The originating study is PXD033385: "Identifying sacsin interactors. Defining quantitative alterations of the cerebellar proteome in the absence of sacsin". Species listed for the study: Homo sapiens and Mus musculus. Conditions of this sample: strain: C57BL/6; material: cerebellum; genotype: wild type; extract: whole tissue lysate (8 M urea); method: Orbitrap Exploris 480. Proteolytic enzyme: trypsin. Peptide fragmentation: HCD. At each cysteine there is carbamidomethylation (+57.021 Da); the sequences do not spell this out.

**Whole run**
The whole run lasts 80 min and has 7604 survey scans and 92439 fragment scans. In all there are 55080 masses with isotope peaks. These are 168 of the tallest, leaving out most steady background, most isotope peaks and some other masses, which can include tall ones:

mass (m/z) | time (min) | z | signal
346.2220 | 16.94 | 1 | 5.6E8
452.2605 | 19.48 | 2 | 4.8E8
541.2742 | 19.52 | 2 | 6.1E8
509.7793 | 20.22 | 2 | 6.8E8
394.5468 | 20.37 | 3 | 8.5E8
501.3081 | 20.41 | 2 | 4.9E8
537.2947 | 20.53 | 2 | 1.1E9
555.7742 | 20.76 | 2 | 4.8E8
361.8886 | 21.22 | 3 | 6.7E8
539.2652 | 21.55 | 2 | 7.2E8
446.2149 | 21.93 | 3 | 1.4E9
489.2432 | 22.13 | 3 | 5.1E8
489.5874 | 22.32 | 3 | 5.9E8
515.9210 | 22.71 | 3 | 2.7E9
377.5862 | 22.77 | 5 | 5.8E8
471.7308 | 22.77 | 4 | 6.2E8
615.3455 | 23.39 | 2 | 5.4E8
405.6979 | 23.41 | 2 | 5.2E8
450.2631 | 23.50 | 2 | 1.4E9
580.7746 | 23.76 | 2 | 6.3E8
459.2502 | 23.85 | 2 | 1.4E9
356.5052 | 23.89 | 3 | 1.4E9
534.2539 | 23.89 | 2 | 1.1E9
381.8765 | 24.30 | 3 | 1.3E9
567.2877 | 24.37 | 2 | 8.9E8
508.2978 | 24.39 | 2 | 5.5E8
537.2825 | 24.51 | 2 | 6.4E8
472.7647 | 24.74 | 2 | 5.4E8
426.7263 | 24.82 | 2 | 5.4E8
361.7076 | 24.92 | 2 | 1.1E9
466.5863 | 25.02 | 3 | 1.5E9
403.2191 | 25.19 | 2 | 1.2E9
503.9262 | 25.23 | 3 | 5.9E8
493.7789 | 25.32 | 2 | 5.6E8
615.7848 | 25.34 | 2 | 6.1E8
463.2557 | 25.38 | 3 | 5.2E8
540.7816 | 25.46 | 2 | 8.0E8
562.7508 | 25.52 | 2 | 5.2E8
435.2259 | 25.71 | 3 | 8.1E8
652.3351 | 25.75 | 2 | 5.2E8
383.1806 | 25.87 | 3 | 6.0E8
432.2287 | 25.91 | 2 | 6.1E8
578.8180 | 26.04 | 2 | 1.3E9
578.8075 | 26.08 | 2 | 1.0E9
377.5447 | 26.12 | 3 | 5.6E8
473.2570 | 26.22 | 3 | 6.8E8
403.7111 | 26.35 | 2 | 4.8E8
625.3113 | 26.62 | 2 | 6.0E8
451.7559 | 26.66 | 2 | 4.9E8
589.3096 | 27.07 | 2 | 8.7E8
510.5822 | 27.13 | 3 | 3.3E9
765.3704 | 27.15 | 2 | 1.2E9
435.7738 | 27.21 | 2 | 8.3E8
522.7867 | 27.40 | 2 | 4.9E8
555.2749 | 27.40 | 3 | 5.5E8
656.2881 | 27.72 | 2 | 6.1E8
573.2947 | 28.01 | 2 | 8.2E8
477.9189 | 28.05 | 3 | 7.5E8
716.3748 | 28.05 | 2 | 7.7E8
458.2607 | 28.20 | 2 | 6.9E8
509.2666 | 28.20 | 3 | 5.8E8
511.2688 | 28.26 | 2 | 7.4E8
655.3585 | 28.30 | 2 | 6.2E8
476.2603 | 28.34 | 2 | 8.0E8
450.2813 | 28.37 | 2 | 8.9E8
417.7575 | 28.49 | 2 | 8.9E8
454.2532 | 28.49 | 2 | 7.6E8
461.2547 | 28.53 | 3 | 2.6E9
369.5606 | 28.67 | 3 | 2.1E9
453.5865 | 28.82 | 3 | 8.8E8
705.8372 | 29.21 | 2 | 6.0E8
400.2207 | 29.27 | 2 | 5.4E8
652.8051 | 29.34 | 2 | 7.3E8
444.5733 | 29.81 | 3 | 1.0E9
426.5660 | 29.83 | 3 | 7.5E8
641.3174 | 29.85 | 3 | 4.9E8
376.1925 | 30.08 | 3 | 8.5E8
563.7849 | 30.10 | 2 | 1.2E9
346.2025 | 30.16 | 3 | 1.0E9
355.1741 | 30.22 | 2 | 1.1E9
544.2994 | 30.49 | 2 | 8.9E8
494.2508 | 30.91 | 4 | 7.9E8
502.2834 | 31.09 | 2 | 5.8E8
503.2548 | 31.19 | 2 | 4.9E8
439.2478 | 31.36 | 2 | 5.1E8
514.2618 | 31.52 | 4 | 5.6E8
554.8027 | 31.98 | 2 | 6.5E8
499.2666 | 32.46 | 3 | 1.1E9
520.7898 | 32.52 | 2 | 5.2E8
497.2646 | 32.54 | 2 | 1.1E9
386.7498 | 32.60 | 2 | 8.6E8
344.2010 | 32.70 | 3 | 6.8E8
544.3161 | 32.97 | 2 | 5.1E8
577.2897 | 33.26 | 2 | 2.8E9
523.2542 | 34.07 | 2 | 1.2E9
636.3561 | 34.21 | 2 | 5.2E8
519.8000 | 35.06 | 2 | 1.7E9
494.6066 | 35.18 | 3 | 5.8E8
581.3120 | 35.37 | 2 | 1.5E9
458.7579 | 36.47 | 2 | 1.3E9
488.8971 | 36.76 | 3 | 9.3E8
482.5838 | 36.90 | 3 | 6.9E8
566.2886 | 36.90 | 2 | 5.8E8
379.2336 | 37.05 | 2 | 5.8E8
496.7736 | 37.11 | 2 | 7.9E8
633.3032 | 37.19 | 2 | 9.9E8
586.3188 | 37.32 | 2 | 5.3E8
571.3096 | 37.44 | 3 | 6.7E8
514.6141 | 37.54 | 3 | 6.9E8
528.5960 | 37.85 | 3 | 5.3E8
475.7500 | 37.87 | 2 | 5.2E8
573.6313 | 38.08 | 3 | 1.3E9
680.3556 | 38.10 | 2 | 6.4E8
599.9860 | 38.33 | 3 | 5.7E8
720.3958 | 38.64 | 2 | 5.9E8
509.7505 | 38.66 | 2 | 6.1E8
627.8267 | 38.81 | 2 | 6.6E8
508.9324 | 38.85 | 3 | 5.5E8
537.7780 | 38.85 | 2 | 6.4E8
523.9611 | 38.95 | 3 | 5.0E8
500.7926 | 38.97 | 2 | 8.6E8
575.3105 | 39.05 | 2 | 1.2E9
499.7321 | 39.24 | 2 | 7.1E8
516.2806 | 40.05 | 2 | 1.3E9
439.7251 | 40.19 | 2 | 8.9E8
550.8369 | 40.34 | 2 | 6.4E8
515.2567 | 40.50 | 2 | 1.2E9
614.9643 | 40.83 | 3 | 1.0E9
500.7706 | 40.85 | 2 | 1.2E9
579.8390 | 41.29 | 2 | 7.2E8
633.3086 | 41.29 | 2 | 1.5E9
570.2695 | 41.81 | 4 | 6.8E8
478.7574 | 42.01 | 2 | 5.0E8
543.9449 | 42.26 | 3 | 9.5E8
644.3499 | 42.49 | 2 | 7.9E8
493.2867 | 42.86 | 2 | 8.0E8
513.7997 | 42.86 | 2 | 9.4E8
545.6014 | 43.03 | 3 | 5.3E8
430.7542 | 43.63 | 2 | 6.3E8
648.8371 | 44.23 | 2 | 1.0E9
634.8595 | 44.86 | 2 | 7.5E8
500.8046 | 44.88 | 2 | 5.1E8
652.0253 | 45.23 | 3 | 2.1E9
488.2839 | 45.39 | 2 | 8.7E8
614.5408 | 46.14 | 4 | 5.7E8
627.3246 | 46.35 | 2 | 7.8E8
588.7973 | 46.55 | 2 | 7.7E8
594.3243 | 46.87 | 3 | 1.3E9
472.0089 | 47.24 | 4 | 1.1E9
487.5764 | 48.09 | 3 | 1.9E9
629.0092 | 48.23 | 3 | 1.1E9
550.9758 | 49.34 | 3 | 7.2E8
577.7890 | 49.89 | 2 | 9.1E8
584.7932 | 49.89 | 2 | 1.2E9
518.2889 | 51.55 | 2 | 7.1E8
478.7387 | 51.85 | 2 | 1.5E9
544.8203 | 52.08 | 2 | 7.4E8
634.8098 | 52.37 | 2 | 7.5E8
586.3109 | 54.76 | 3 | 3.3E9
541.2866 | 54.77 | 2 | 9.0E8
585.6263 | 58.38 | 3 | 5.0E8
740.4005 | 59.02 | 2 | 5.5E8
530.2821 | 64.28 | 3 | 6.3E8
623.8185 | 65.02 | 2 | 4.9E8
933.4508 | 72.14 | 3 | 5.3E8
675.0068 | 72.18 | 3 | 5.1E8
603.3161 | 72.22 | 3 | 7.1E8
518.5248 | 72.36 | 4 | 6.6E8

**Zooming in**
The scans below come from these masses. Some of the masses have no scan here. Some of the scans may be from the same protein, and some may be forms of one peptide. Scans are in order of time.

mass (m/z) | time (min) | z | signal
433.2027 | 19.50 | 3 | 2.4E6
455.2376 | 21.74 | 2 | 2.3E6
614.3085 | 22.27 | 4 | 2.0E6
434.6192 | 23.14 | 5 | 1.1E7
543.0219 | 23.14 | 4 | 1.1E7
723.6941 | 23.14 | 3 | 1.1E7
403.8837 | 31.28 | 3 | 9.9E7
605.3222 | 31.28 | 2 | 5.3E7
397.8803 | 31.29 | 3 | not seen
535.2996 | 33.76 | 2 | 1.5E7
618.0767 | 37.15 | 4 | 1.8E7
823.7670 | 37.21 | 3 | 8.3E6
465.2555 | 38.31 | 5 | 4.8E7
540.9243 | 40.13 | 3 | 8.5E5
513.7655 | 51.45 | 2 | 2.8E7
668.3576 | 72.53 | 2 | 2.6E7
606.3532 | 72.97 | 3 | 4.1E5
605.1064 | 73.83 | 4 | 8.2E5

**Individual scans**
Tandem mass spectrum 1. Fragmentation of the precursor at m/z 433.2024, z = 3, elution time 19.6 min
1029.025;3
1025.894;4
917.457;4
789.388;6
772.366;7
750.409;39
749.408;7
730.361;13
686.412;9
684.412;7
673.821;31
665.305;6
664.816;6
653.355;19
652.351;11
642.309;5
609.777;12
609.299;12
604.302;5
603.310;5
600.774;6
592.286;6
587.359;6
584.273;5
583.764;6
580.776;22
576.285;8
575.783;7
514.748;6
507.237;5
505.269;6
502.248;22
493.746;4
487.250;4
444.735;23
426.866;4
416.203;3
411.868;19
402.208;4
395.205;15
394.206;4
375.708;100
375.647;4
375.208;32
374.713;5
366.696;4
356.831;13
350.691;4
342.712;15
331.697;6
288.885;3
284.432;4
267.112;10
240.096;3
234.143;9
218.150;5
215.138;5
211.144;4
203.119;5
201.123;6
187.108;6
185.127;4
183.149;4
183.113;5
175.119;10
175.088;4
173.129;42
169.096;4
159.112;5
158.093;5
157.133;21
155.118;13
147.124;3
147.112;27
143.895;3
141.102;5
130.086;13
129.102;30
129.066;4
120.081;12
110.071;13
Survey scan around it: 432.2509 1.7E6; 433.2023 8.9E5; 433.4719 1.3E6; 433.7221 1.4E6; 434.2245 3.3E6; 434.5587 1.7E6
Interpretation: M[Oxidation]FDVGGQRSER (prob. 0.90)
Peak identities: 175.119 -> y1; 789.388 -> y7; 395.205 -> y7++; 444.735 -> y8++; 502.248 -> y9++; 575.783 -> y10++; 158.093 -> y1-NH3; 772.366 -> y7-NH3; 411.868 -> precursor-CH4SO+++; 120.081 -> F immonium; 576.285 -> y10++ 13C

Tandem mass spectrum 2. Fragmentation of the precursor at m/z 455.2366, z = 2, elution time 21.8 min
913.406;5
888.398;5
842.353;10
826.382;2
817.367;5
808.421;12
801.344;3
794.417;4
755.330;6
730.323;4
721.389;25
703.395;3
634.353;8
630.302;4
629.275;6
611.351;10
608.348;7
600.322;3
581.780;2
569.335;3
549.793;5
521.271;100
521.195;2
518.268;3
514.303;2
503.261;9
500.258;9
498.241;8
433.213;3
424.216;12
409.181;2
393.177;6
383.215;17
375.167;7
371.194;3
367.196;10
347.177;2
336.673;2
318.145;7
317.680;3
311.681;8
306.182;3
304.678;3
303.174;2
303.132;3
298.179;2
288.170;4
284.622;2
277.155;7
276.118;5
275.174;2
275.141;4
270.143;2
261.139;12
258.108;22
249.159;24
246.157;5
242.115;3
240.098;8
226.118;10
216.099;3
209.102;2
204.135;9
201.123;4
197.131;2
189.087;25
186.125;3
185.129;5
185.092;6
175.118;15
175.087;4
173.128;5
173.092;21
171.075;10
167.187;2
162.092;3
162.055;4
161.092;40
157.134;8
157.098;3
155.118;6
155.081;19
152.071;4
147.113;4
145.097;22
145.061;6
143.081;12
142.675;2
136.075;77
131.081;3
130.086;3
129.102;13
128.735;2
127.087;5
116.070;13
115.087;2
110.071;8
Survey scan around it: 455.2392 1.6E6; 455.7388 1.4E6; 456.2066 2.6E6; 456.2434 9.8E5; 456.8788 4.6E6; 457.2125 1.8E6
Interpretation: TSSLPGYGK (prob. 0.99)
Peak identities: 147.113 -> y1; 204.135 -> y2; 367.196 -> y3; 424.216 -> y4; 521.271 -> y5; 261.139 -> y5++; 634.353 -> y6; 317.680 -> y6++; 721.389 -> y7; 808.421 -> y8; 189.087 -> b2; 276.118 -> b3; 129.102 -> y1-H2O; 130.086 -> y1-NH3; 186.125 -> y2-H2O; 171.075 -> b2-H2O; 258.108 -> b3-H2O; 371.194 -> b4-H2O; 161.092 -> a2; 127.087 -> internal PG-CO; 155.081 -> internal PG; 173.128 -> internal SL-CO; 201.123 -> internal SL; 318.145 -> internal PGY; 375.167 -> internal PGYG; 136.075 -> Y immonium

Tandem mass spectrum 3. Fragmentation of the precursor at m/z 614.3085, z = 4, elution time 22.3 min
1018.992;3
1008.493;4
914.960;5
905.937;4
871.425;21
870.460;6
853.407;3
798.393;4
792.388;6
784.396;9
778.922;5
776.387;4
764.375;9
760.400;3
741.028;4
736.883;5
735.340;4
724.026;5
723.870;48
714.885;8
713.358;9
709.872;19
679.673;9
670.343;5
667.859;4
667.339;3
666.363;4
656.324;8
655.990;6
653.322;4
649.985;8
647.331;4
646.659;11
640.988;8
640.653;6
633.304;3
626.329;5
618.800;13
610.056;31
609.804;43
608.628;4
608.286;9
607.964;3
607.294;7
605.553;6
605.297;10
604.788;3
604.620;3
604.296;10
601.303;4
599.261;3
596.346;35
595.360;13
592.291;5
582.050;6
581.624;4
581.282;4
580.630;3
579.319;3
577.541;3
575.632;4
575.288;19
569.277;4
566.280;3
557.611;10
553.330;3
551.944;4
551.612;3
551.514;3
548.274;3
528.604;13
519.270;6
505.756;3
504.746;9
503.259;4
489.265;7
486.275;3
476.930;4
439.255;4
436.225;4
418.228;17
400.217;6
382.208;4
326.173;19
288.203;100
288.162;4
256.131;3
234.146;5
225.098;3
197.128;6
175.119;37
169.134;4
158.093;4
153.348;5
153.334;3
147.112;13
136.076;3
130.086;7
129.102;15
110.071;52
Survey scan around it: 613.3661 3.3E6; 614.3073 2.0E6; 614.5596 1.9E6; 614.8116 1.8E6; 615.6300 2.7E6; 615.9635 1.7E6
Interpretation: ERASLASRYDSPLHSASHAPSSK (prob. 0.99)
Peak identities: 147.112 -> y1; 234.146 -> y2; 418.228 -> y4; 489.265 -> y5; 626.329 -> y6; 713.358 -> y7; 784.396 -> y8; 871.425 -> y9; 436.225 -> y9++; 1008.493 -> y10; 504.746 -> y10++; 609.804 -> y12++; 653.322 -> y13++; 580.630 -> y16+++; 633.304 -> y18+++; 582.050 -> y22++++; 575.288 -> b10++; 618.800 -> b11++; 667.339 -> b12++; 723.870 -> b13++; 792.388 -> b14++; 528.604 -> b14+++; 557.611 -> b15+++; 581.282 -> b16+++; 914.960 -> b17++; 655.990 -> b18+++; 1018.992 -> b19++; 679.673 -> b19+++; 741.028 -> b21+++; 129.102 -> y1-H2O; 130.086 -> y1-NH3; 400.217 -> y4-H2O; 853.407 -> y9-H2O; 601.303 -> y12-NH3++; 566.280 -> b10-H2O++; 905.937 -> b17-H2O++; 610.056 -> precursor-NH3++++; 225.098 -> internal HS; 256.131 -> internal APS; 110.071 -> H immonium; 136.076 -> Y immonium; 656.324 -> b18+++ 13C

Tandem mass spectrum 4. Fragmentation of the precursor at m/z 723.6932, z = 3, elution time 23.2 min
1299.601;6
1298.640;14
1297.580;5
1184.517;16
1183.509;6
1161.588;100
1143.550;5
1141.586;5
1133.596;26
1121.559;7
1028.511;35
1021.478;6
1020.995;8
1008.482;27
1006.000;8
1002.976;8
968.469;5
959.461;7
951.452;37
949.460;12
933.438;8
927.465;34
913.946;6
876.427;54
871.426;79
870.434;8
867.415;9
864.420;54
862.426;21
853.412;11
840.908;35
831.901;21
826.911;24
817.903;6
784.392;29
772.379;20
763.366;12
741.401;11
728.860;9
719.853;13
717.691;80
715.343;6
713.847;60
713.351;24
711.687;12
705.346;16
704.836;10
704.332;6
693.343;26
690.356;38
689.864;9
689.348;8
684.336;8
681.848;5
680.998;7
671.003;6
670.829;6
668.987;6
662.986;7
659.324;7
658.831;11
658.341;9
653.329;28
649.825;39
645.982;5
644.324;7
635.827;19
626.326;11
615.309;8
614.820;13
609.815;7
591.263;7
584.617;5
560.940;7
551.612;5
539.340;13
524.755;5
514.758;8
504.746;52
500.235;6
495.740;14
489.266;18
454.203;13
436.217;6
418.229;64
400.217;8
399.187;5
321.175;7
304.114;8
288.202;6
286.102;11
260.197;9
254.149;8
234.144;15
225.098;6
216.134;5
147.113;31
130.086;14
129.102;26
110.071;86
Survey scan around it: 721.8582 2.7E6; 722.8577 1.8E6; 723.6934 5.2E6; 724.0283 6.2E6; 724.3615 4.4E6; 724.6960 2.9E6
Against scan 3, this peptide measures about 285.15 Da lighter. Shared peaks include that scan's y7, y8, y9, y9++, y10, y10++, y12++ and y13++. Shifted by that mass, divided by the ion's charge: scan 3's b12++ to 524.755 (b10++ here), b14++ to 649.825 (b12++ here), b17++ to 772.379 (b15++ here), b19++ to 876.427 (b17++ here).
Interpretation: ASLASRYDSPLHSASHAPSSK (prob. 0.99)
Peak identities: 147.113 -> y1; 234.144 -> y2; 321.175 -> y3; 418.229 -> y4; 489.266 -> y5; 626.326 -> y6; 713.351 -> y7; 784.392 -> y8; 871.426 -> y9; 436.217 -> y9++; 1008.482 -> y10; 504.746 -> y10++; 1121.559 -> y11; 609.815 -> y12++; 653.329 -> y13++; 870.434 -> y16++; 913.946 -> y17++; 949.460 -> y18++; 1006.000 -> y19++; 671.003 -> y19+++; 864.420 -> b8; 951.452 -> b9; 524.755 -> b10++; 1161.588 -> b11; 1298.640 -> b12; 649.825 -> b12++; 693.343 -> b13++; 728.860 -> b14++; 772.379 -> b15++; 840.908 -> b16++; 876.427 -> b17++; 968.469 -> b19++; 129.102 -> y1-H2O; 130.086 -> y1-NH3; 216.134 -> y2-H2O; 400.217 -> y4-H2O; 853.412 -> y9-H2O; 495.740 -> y10-H2O++; 644.324 -> y13-H2O++; 254.149 -> b3-H2O; 933.438 -> b9-H2O; 684.336 -> b13-H2O++; 719.853 -> b14-H2O++; 763.366 -> b15-H2O++; 831.901 -> b16-H2O++; 867.415 -> b17-H2O++; 959.461 -> b19-H2O++; 1002.976 -> b20-H2O++; 1133.596 -> a11; 717.691 -> precursor-H2O+++; 225.098 -> internal HS; 110.071 -> H immonium

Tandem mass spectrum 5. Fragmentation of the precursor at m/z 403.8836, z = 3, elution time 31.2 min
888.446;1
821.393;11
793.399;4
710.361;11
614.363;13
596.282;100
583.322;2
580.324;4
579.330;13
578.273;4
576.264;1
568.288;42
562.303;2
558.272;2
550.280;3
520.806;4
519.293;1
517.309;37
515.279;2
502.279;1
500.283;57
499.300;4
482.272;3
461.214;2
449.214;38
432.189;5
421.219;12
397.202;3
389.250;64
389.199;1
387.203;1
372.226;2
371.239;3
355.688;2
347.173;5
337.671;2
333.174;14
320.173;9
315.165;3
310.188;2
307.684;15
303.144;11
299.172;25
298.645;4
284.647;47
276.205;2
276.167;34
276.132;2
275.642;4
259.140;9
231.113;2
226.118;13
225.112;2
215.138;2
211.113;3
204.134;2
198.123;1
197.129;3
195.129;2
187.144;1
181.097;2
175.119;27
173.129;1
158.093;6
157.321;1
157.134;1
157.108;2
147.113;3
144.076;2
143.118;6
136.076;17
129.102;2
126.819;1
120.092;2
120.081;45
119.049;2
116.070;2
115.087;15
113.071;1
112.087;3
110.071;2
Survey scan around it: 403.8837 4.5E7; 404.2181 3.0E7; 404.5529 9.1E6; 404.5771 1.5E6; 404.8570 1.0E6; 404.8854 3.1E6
Interpretation: YREFPQLTR (prob. 0.99)
Peak identities: 175.119 -> y1; 276.167 -> y2; 389.250 -> y3; 195.129 -> y3++; 517.309 -> y4; 614.363 -> y5; 307.684 -> y5++; 320.173 -> b2; 449.214 -> b3; 225.112 -> b3++; 596.282 -> b4; 298.645 -> b4++; 347.173 -> b5++; 821.393 -> b6; 157.108 -> y1-H2O; 158.093 -> y1-NH3; 259.140 -> y2-NH3; 371.239 -> y3-H2O; 372.226 -> y3-NH3; 499.300 -> y4-H2O; 500.283 -> y4-NH3; 299.172 -> y5-NH3++; 515.279 -> y8-NH3++; 303.144 -> b2-NH3; 432.189 -> b3-NH3; 578.273 -> b4-H2O; 421.219 -> a3; 568.288 -> a4; 793.399 -> a6; 187.144 -> internal LT-CO; 197.129 -> internal LT-H2O; 198.123 -> internal PQ-CO; 215.138 -> internal LT; 226.118 -> internal PQ; 112.087 -> R-NH3 immonium; 120.081 -> F immonium; 136.076 -> Y immonium

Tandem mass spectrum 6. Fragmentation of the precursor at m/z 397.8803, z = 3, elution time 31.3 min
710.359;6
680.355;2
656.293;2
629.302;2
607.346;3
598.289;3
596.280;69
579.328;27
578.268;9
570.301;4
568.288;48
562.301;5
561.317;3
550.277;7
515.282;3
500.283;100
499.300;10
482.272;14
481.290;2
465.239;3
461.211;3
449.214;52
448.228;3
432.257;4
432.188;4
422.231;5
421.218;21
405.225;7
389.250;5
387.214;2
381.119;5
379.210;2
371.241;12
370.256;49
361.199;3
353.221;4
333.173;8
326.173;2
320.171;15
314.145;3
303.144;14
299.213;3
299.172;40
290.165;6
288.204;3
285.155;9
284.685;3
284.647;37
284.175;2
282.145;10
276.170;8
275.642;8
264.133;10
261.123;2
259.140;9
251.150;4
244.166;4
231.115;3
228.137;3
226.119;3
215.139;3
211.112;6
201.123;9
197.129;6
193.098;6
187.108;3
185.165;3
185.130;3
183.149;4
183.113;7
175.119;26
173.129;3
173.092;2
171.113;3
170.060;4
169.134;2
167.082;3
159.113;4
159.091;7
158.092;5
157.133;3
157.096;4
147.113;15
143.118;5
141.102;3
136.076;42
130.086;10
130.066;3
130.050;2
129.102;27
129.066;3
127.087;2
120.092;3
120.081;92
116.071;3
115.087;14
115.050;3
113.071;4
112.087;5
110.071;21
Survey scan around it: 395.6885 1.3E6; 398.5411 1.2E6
Interpretation: no confident match

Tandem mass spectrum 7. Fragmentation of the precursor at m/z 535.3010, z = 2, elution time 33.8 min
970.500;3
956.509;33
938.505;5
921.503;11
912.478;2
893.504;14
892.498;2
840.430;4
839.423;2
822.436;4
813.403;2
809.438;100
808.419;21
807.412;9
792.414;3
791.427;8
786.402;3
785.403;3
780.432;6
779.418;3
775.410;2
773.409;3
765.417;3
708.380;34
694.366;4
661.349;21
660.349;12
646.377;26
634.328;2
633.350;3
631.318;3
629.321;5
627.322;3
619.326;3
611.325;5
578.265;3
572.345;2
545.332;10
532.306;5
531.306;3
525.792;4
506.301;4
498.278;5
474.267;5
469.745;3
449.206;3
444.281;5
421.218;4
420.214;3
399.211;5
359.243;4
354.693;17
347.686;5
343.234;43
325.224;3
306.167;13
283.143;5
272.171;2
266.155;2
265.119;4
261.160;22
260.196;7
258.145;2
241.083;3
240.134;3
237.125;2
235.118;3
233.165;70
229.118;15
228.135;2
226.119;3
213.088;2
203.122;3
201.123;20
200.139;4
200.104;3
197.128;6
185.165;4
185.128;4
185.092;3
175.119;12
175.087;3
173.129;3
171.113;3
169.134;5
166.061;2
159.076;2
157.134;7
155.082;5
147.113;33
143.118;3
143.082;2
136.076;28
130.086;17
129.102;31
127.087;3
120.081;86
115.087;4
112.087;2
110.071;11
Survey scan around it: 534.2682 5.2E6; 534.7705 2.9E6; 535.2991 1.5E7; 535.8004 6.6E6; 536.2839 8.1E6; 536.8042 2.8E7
Interpretation: IFYTTTPVK (prob. 0.99)
Peak identities: 147.113 -> y1; 343.234 -> y3; 444.281 -> y4; 545.332 -> y5; 646.377 -> y6; 809.438 -> y7; 956.509 -> y8; 261.160 -> b2; 129.102 -> y1-H2O; 130.086 -> y1-NH3; 325.224 -> y3-H2O; 791.427 -> y7-H2O; 792.414 -> y7-NH3; 938.505 -> y8-H2O; 233.165 -> a2; 169.134 -> internal PV-CO; 197.128 -> internal PV; 237.125 -> internal YT-CO; 265.119 -> internal YT; 120.081 -> F immonium; 136.076 -> Y immonium

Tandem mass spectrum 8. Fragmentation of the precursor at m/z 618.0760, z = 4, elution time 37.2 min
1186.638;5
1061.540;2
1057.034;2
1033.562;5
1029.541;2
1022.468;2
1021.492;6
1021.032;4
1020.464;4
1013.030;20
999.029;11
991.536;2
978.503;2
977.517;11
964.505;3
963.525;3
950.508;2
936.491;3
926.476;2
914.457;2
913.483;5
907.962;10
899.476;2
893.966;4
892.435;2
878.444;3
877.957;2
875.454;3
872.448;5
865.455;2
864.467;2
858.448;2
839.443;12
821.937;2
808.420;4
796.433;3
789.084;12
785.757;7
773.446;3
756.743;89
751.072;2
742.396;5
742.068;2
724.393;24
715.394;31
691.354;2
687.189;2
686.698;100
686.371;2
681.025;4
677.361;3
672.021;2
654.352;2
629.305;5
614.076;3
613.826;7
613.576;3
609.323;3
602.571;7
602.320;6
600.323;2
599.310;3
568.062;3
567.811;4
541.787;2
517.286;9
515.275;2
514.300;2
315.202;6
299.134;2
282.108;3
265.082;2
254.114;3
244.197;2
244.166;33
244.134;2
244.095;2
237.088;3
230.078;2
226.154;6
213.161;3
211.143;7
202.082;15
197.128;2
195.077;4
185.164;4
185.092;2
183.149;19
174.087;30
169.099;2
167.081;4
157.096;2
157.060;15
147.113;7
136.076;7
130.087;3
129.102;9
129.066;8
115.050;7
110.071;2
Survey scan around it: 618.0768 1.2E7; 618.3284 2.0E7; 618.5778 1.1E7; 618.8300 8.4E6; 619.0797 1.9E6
Interpretation: NSPLPYRPDSRPLTPTYAQAPK (prob. 0.99)
Peak identities: 147.113 -> y1; 244.166 -> y2; 315.202 -> y3; 514.300 -> y5; 677.361 -> y6; 875.454 -> y8; 1186.638 -> y11; 715.394 -> y13++; 899.476 -> y16++; 654.352 -> y17+++; 1029.541 -> y18++; 686.698 -> y18+++; 724.393 -> y19+++; 756.743 -> y20+++; 567.811 -> y20++++; 785.757 -> y21+++; 202.082 -> b2; 299.134 -> b3; 978.503 -> b17++; 129.102 -> y1-H2O; 130.087 -> y1-NH3; 226.154 -> y2-H2O; 1021.032 -> y18-NH3++; 282.108 -> b3-NH3; 174.087 -> a2; 613.576 -> precursor-H2O++++; 613.826 -> precursor-NH3++++; 157.096 -> internal SP-CO; 167.081 -> internal SP-H2O; 169.099 -> internal AP; 183.149 -> internal PL-CO; 185.092 -> internal SP; 211.143 -> internal PL; 629.305 -> internal PYRPD; 136.076 -> Y immonium; 568.062 -> y20++++ 13C; 614.076 -> precursor-NH3++++ 13C

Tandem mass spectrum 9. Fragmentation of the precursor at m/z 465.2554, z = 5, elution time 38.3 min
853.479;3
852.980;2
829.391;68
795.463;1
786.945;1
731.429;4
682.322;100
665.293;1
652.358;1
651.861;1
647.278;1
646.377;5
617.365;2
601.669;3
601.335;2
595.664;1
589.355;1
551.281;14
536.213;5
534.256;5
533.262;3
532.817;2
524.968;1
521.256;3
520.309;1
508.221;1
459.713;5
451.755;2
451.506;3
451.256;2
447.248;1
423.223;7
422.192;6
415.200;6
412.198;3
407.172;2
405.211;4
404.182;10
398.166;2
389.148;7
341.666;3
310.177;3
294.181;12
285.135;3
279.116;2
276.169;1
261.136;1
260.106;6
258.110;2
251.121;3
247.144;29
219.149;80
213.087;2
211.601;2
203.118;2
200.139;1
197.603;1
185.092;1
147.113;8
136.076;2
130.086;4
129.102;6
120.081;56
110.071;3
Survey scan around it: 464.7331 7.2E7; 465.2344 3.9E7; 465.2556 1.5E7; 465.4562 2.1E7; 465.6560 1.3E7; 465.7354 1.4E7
Interpretation: HFHVPDQGINIYRKPPIYK (prob. 0.99)
Peak identities: 147.113 -> y1; 310.177 -> y2; 520.309 -> y4; 617.365 -> y5; 532.817 -> y8++; 589.355 -> y9++; 646.377 -> y10++; 731.429 -> y12++; 795.463 -> y13++; 852.980 -> y14++; 601.335 -> y15+++; 285.135 -> b2; 422.192 -> b3; 211.601 -> b3++; 521.256 -> b4; 261.136 -> b4++; 459.713 -> b8++; 129.102 -> y1-H2O; 130.086 -> y1-NH3; 786.945 -> y13-NH3++; 404.182 -> b3-H2O; 398.166 -> internal PDQG; 110.071 -> H immonium; 120.081 -> F immonium; 136.076 -> Y immonium; 601.669 -> y15+++ 13C; 853.479 -> y14++ 13C

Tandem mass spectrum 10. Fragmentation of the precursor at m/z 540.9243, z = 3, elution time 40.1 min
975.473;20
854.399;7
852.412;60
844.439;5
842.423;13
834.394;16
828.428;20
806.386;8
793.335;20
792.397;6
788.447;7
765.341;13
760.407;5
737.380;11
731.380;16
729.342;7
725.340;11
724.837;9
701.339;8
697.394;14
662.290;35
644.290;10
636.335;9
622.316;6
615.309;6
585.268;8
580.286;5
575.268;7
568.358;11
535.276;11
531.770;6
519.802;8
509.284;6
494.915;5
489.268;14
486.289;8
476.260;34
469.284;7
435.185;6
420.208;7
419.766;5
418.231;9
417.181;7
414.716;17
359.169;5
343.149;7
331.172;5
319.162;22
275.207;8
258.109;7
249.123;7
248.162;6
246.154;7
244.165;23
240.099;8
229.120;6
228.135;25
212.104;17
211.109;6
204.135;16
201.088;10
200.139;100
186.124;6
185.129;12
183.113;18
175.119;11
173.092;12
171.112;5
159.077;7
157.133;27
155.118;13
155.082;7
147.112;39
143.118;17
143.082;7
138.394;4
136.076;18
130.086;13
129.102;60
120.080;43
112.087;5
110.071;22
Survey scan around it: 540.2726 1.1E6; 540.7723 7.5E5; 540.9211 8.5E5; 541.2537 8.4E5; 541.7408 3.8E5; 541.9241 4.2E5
Interpretation: M[Oxidation]DRGVSMPNMLEPK (prob. 0.98)
Peak identities: 147.112 -> y1; 244.165 -> y2; 486.289 -> y4; 731.380 -> y6; 828.428 -> y7; 414.716 -> y7++; 575.268 -> b5; 662.290 -> b6; 793.335 -> b7; 129.102 -> y1-H2O; 130.086 -> y1-NH3; 644.290 -> b6-H2O; 765.341 -> a7; 112.087 -> R-NH3 immonium

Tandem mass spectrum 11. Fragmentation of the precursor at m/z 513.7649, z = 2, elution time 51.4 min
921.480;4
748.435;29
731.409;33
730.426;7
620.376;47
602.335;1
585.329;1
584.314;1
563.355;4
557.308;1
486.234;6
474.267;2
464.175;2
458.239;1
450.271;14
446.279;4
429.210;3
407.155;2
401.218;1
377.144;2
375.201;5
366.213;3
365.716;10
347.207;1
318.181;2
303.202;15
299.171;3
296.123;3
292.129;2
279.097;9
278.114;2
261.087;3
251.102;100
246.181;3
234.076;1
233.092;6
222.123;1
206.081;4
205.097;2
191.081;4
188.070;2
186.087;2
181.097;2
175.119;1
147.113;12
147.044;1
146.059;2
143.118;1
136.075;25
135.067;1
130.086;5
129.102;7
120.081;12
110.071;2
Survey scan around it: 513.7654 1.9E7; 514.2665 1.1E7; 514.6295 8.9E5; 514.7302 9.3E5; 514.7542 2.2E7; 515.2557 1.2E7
Interpretation: DYQGLFGVK (prob. 0.99)
Peak identities: 147.113 -> y1; 246.181 -> y2; 303.202 -> y3; 450.271 -> y4; 563.355 -> y5; 620.376 -> y6; 748.435 -> y7; 279.097 -> b2; 407.155 -> b3; 464.175 -> b4; 129.102 -> y1-H2O; 130.086 -> y1-NH3; 731.409 -> y7-NH3; 261.087 -> b2-H2O; 251.102 -> a2; 186.087 -> internal QG; 205.097 -> internal FG; 292.129 -> internal YQ; 299.171 -> internal QGL; 318.181 -> internal GLF; 375.201 -> internal GLFG; 120.081 -> F immonium; 136.075 -> Y immonium

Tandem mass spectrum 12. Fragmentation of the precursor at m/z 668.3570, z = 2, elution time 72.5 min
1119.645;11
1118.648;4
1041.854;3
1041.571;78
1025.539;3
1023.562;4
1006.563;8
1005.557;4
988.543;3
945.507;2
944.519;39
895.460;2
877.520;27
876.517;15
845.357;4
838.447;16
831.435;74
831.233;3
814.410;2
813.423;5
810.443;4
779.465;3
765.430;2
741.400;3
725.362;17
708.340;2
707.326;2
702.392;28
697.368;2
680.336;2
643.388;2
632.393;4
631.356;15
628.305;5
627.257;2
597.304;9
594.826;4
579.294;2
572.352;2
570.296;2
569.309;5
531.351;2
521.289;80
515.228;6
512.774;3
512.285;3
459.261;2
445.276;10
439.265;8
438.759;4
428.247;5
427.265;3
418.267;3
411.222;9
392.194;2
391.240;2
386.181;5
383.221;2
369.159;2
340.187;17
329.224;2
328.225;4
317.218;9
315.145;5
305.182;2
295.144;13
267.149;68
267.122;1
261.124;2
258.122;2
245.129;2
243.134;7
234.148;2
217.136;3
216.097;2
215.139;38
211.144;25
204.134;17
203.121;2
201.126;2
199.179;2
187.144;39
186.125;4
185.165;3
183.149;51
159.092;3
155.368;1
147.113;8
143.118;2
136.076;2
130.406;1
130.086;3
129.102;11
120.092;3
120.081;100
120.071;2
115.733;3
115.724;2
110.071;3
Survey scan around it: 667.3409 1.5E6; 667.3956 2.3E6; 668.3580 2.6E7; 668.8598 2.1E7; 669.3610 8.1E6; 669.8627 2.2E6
Interpretation: FFPLEAWQIGK (prob. 0.99)
Peak identities: 147.113 -> y1; 204.134 -> y2; 317.218 -> y3; 445.276 -> y4; 631.356 -> y5; 702.392 -> y6; 831.435 -> y7; 944.519 -> y8; 1041.571 -> y9; 521.289 -> y9++; 594.826 -> y10++; 295.144 -> b2; 392.194 -> b3; 129.102 -> y1-H2O; 130.086 -> y1-NH3; 186.125 -> y2-H2O; 427.265 -> y4-H2O; 428.247 -> y4-NH3; 813.423 -> y7-H2O; 814.410 -> y7-NH3; 1023.562 -> y9-H2O; 512.285 -> y9-H2O++; 512.774 -> y9-NH3++; 267.149 -> a2; 183.149 -> internal PL-CO; 211.144 -> internal PL; 215.139 -> internal LE-CO; 243.134 -> internal LE; 245.129 -> internal FP; 258.122 -> internal AW; 315.145 -> internal WQ; 340.187 -> internal PLE; 386.181 -> internal AWQ; 411.222 -> internal PLEA; 515.228 -> internal EAWQ; 597.304 -> internal PLEAW; 725.362 -> internal PLEAWQ; 120.081 -> F immonium; 159.092 -> W immonium

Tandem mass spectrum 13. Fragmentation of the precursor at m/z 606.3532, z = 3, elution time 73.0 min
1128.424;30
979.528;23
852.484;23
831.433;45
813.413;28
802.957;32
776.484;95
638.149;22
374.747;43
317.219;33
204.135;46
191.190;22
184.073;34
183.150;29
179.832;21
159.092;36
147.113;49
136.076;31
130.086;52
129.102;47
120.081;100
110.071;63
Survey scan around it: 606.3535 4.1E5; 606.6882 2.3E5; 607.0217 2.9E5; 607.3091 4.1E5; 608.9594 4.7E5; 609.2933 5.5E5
Against scan 12, the neutral mass is about 481.34 Da heavier. The peaks in common include scan 12's y1, y2, y3 and y7. Shifted by that mass: that scan's b2 to 776.484 (b6 here).
Interpretation: IVIRFFPLEAWQIGK (prob. 0.99)
Peak identities: 147.113 -> y1; 204.135 -> y2; 317.219 -> y3; 831.433 -> y7; 802.957 -> y13++; 852.484 -> y14++; 776.484 -> b6; 129.102 -> y1-H2O; 130.086 -> y1-NH3; 813.413 -> y7-H2O; 120.081 -> F immonium; 159.092 -> W immonium

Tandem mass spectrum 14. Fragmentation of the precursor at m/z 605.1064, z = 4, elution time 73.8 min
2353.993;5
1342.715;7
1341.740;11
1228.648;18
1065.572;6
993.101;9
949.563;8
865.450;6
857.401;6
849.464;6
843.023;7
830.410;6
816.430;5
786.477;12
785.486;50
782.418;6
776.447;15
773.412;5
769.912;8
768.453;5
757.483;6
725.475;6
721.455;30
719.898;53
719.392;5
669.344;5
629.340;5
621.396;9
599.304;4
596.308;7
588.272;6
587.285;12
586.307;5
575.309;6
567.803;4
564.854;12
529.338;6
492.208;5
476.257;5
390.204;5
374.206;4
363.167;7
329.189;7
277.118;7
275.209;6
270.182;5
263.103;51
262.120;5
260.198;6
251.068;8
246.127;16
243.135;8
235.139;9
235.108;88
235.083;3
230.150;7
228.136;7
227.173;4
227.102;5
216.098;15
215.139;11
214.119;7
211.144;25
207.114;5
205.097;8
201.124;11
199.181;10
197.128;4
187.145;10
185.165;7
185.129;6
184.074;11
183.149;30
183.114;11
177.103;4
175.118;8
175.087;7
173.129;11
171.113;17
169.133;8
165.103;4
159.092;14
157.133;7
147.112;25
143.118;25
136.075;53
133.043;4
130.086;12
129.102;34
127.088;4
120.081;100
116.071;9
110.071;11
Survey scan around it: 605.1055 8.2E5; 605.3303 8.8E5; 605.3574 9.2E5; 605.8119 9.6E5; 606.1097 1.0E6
Interpretation: AVVYSNTIQSIIAIIRAMGRLK (prob. 0.99)
Peak identities: 147.112 -> y1; 260.198 -> y2; 529.338 -> y9++; 564.854 -> y10++; 621.396 -> y11++; 721.455 -> y13++; 785.486 -> y14++; 949.563 -> y17++; 993.101 -> y18++; 171.113 -> b2; 270.182 -> b3; 129.102 -> y1-H2O; 130.086 -> y1-NH3; 1342.715 -> b13-H2O; 143.118 -> a2; 136.075 -> Y immonium

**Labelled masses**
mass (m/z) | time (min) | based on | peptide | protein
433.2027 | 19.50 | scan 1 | M[Oxidation]FDVGGQRSER | Gnai1 (or a close relative)
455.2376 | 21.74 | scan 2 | TSSLPGYGK | Ablim1
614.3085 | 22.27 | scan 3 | ERASLASRYDSPLHSASHAPSSK | Ablim1
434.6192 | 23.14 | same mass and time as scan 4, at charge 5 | ASLASRYDSPLHSASHAPSSK | Ablim1
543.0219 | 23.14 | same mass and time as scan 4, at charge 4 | ASLASRYDSPLHSASHAPSSK | Ablim1
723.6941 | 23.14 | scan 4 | ASLASRYDSPLHSASHAPSSK | Ablim1
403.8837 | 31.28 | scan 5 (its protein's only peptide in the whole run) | YREFPQLTR | Ndufb2 (rests on one peptide)
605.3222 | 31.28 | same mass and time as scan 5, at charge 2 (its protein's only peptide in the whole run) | YREFPQLTR | Ndufb2 (rests on one peptide)
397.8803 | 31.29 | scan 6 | no label | -
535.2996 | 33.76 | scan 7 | IFYTTTPVK | Lactb2
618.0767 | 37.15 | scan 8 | NSPLPYRPDSRPLTPTYAQAPK | Ablim1
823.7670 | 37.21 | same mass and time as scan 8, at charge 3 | NSPLPYRPDSRPLTPTYAQAPK | Ablim1
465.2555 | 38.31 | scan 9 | HFHVPDQGINIYRKPPIYK | Ablim1
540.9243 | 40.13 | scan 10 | M[Oxidation]DRGVSMPNMLEPK | Ablim1
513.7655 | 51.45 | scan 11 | DYQGLFGVK | Ablim1
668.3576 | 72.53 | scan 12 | FFPLEAWQIGK | Ddt
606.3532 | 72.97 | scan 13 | IVIRFFPLEAWQIGK | Ddt
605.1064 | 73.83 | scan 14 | AVVYSNTIQSIIAIIRAMGRLK | Gnai1

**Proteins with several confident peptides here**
- Scans 1 and 14: 2 peptides of Guanine nucleotide-binding protein G(i) subunit alpha-1 (Gnai1, B2RSH2). These scans cover residues 71-92 and 198-208 of its 354 residues. 1 of the peptides could also come from a close relative.
- Scans 2, 3, 4, 8, 9, 10 and 11: 7 peptides of Actin-binding LIM protein 1 (Ablim1, Q8K4G5). These scans cover residues 276-284, 573-613, 713-744 and 784-797 of its 861 residues.
- Scans 12 and 13: 2 peptides of D-dopachrome decarboxylase (Ddt, O35215). These scans cover residues 96-110 of its 118 residues.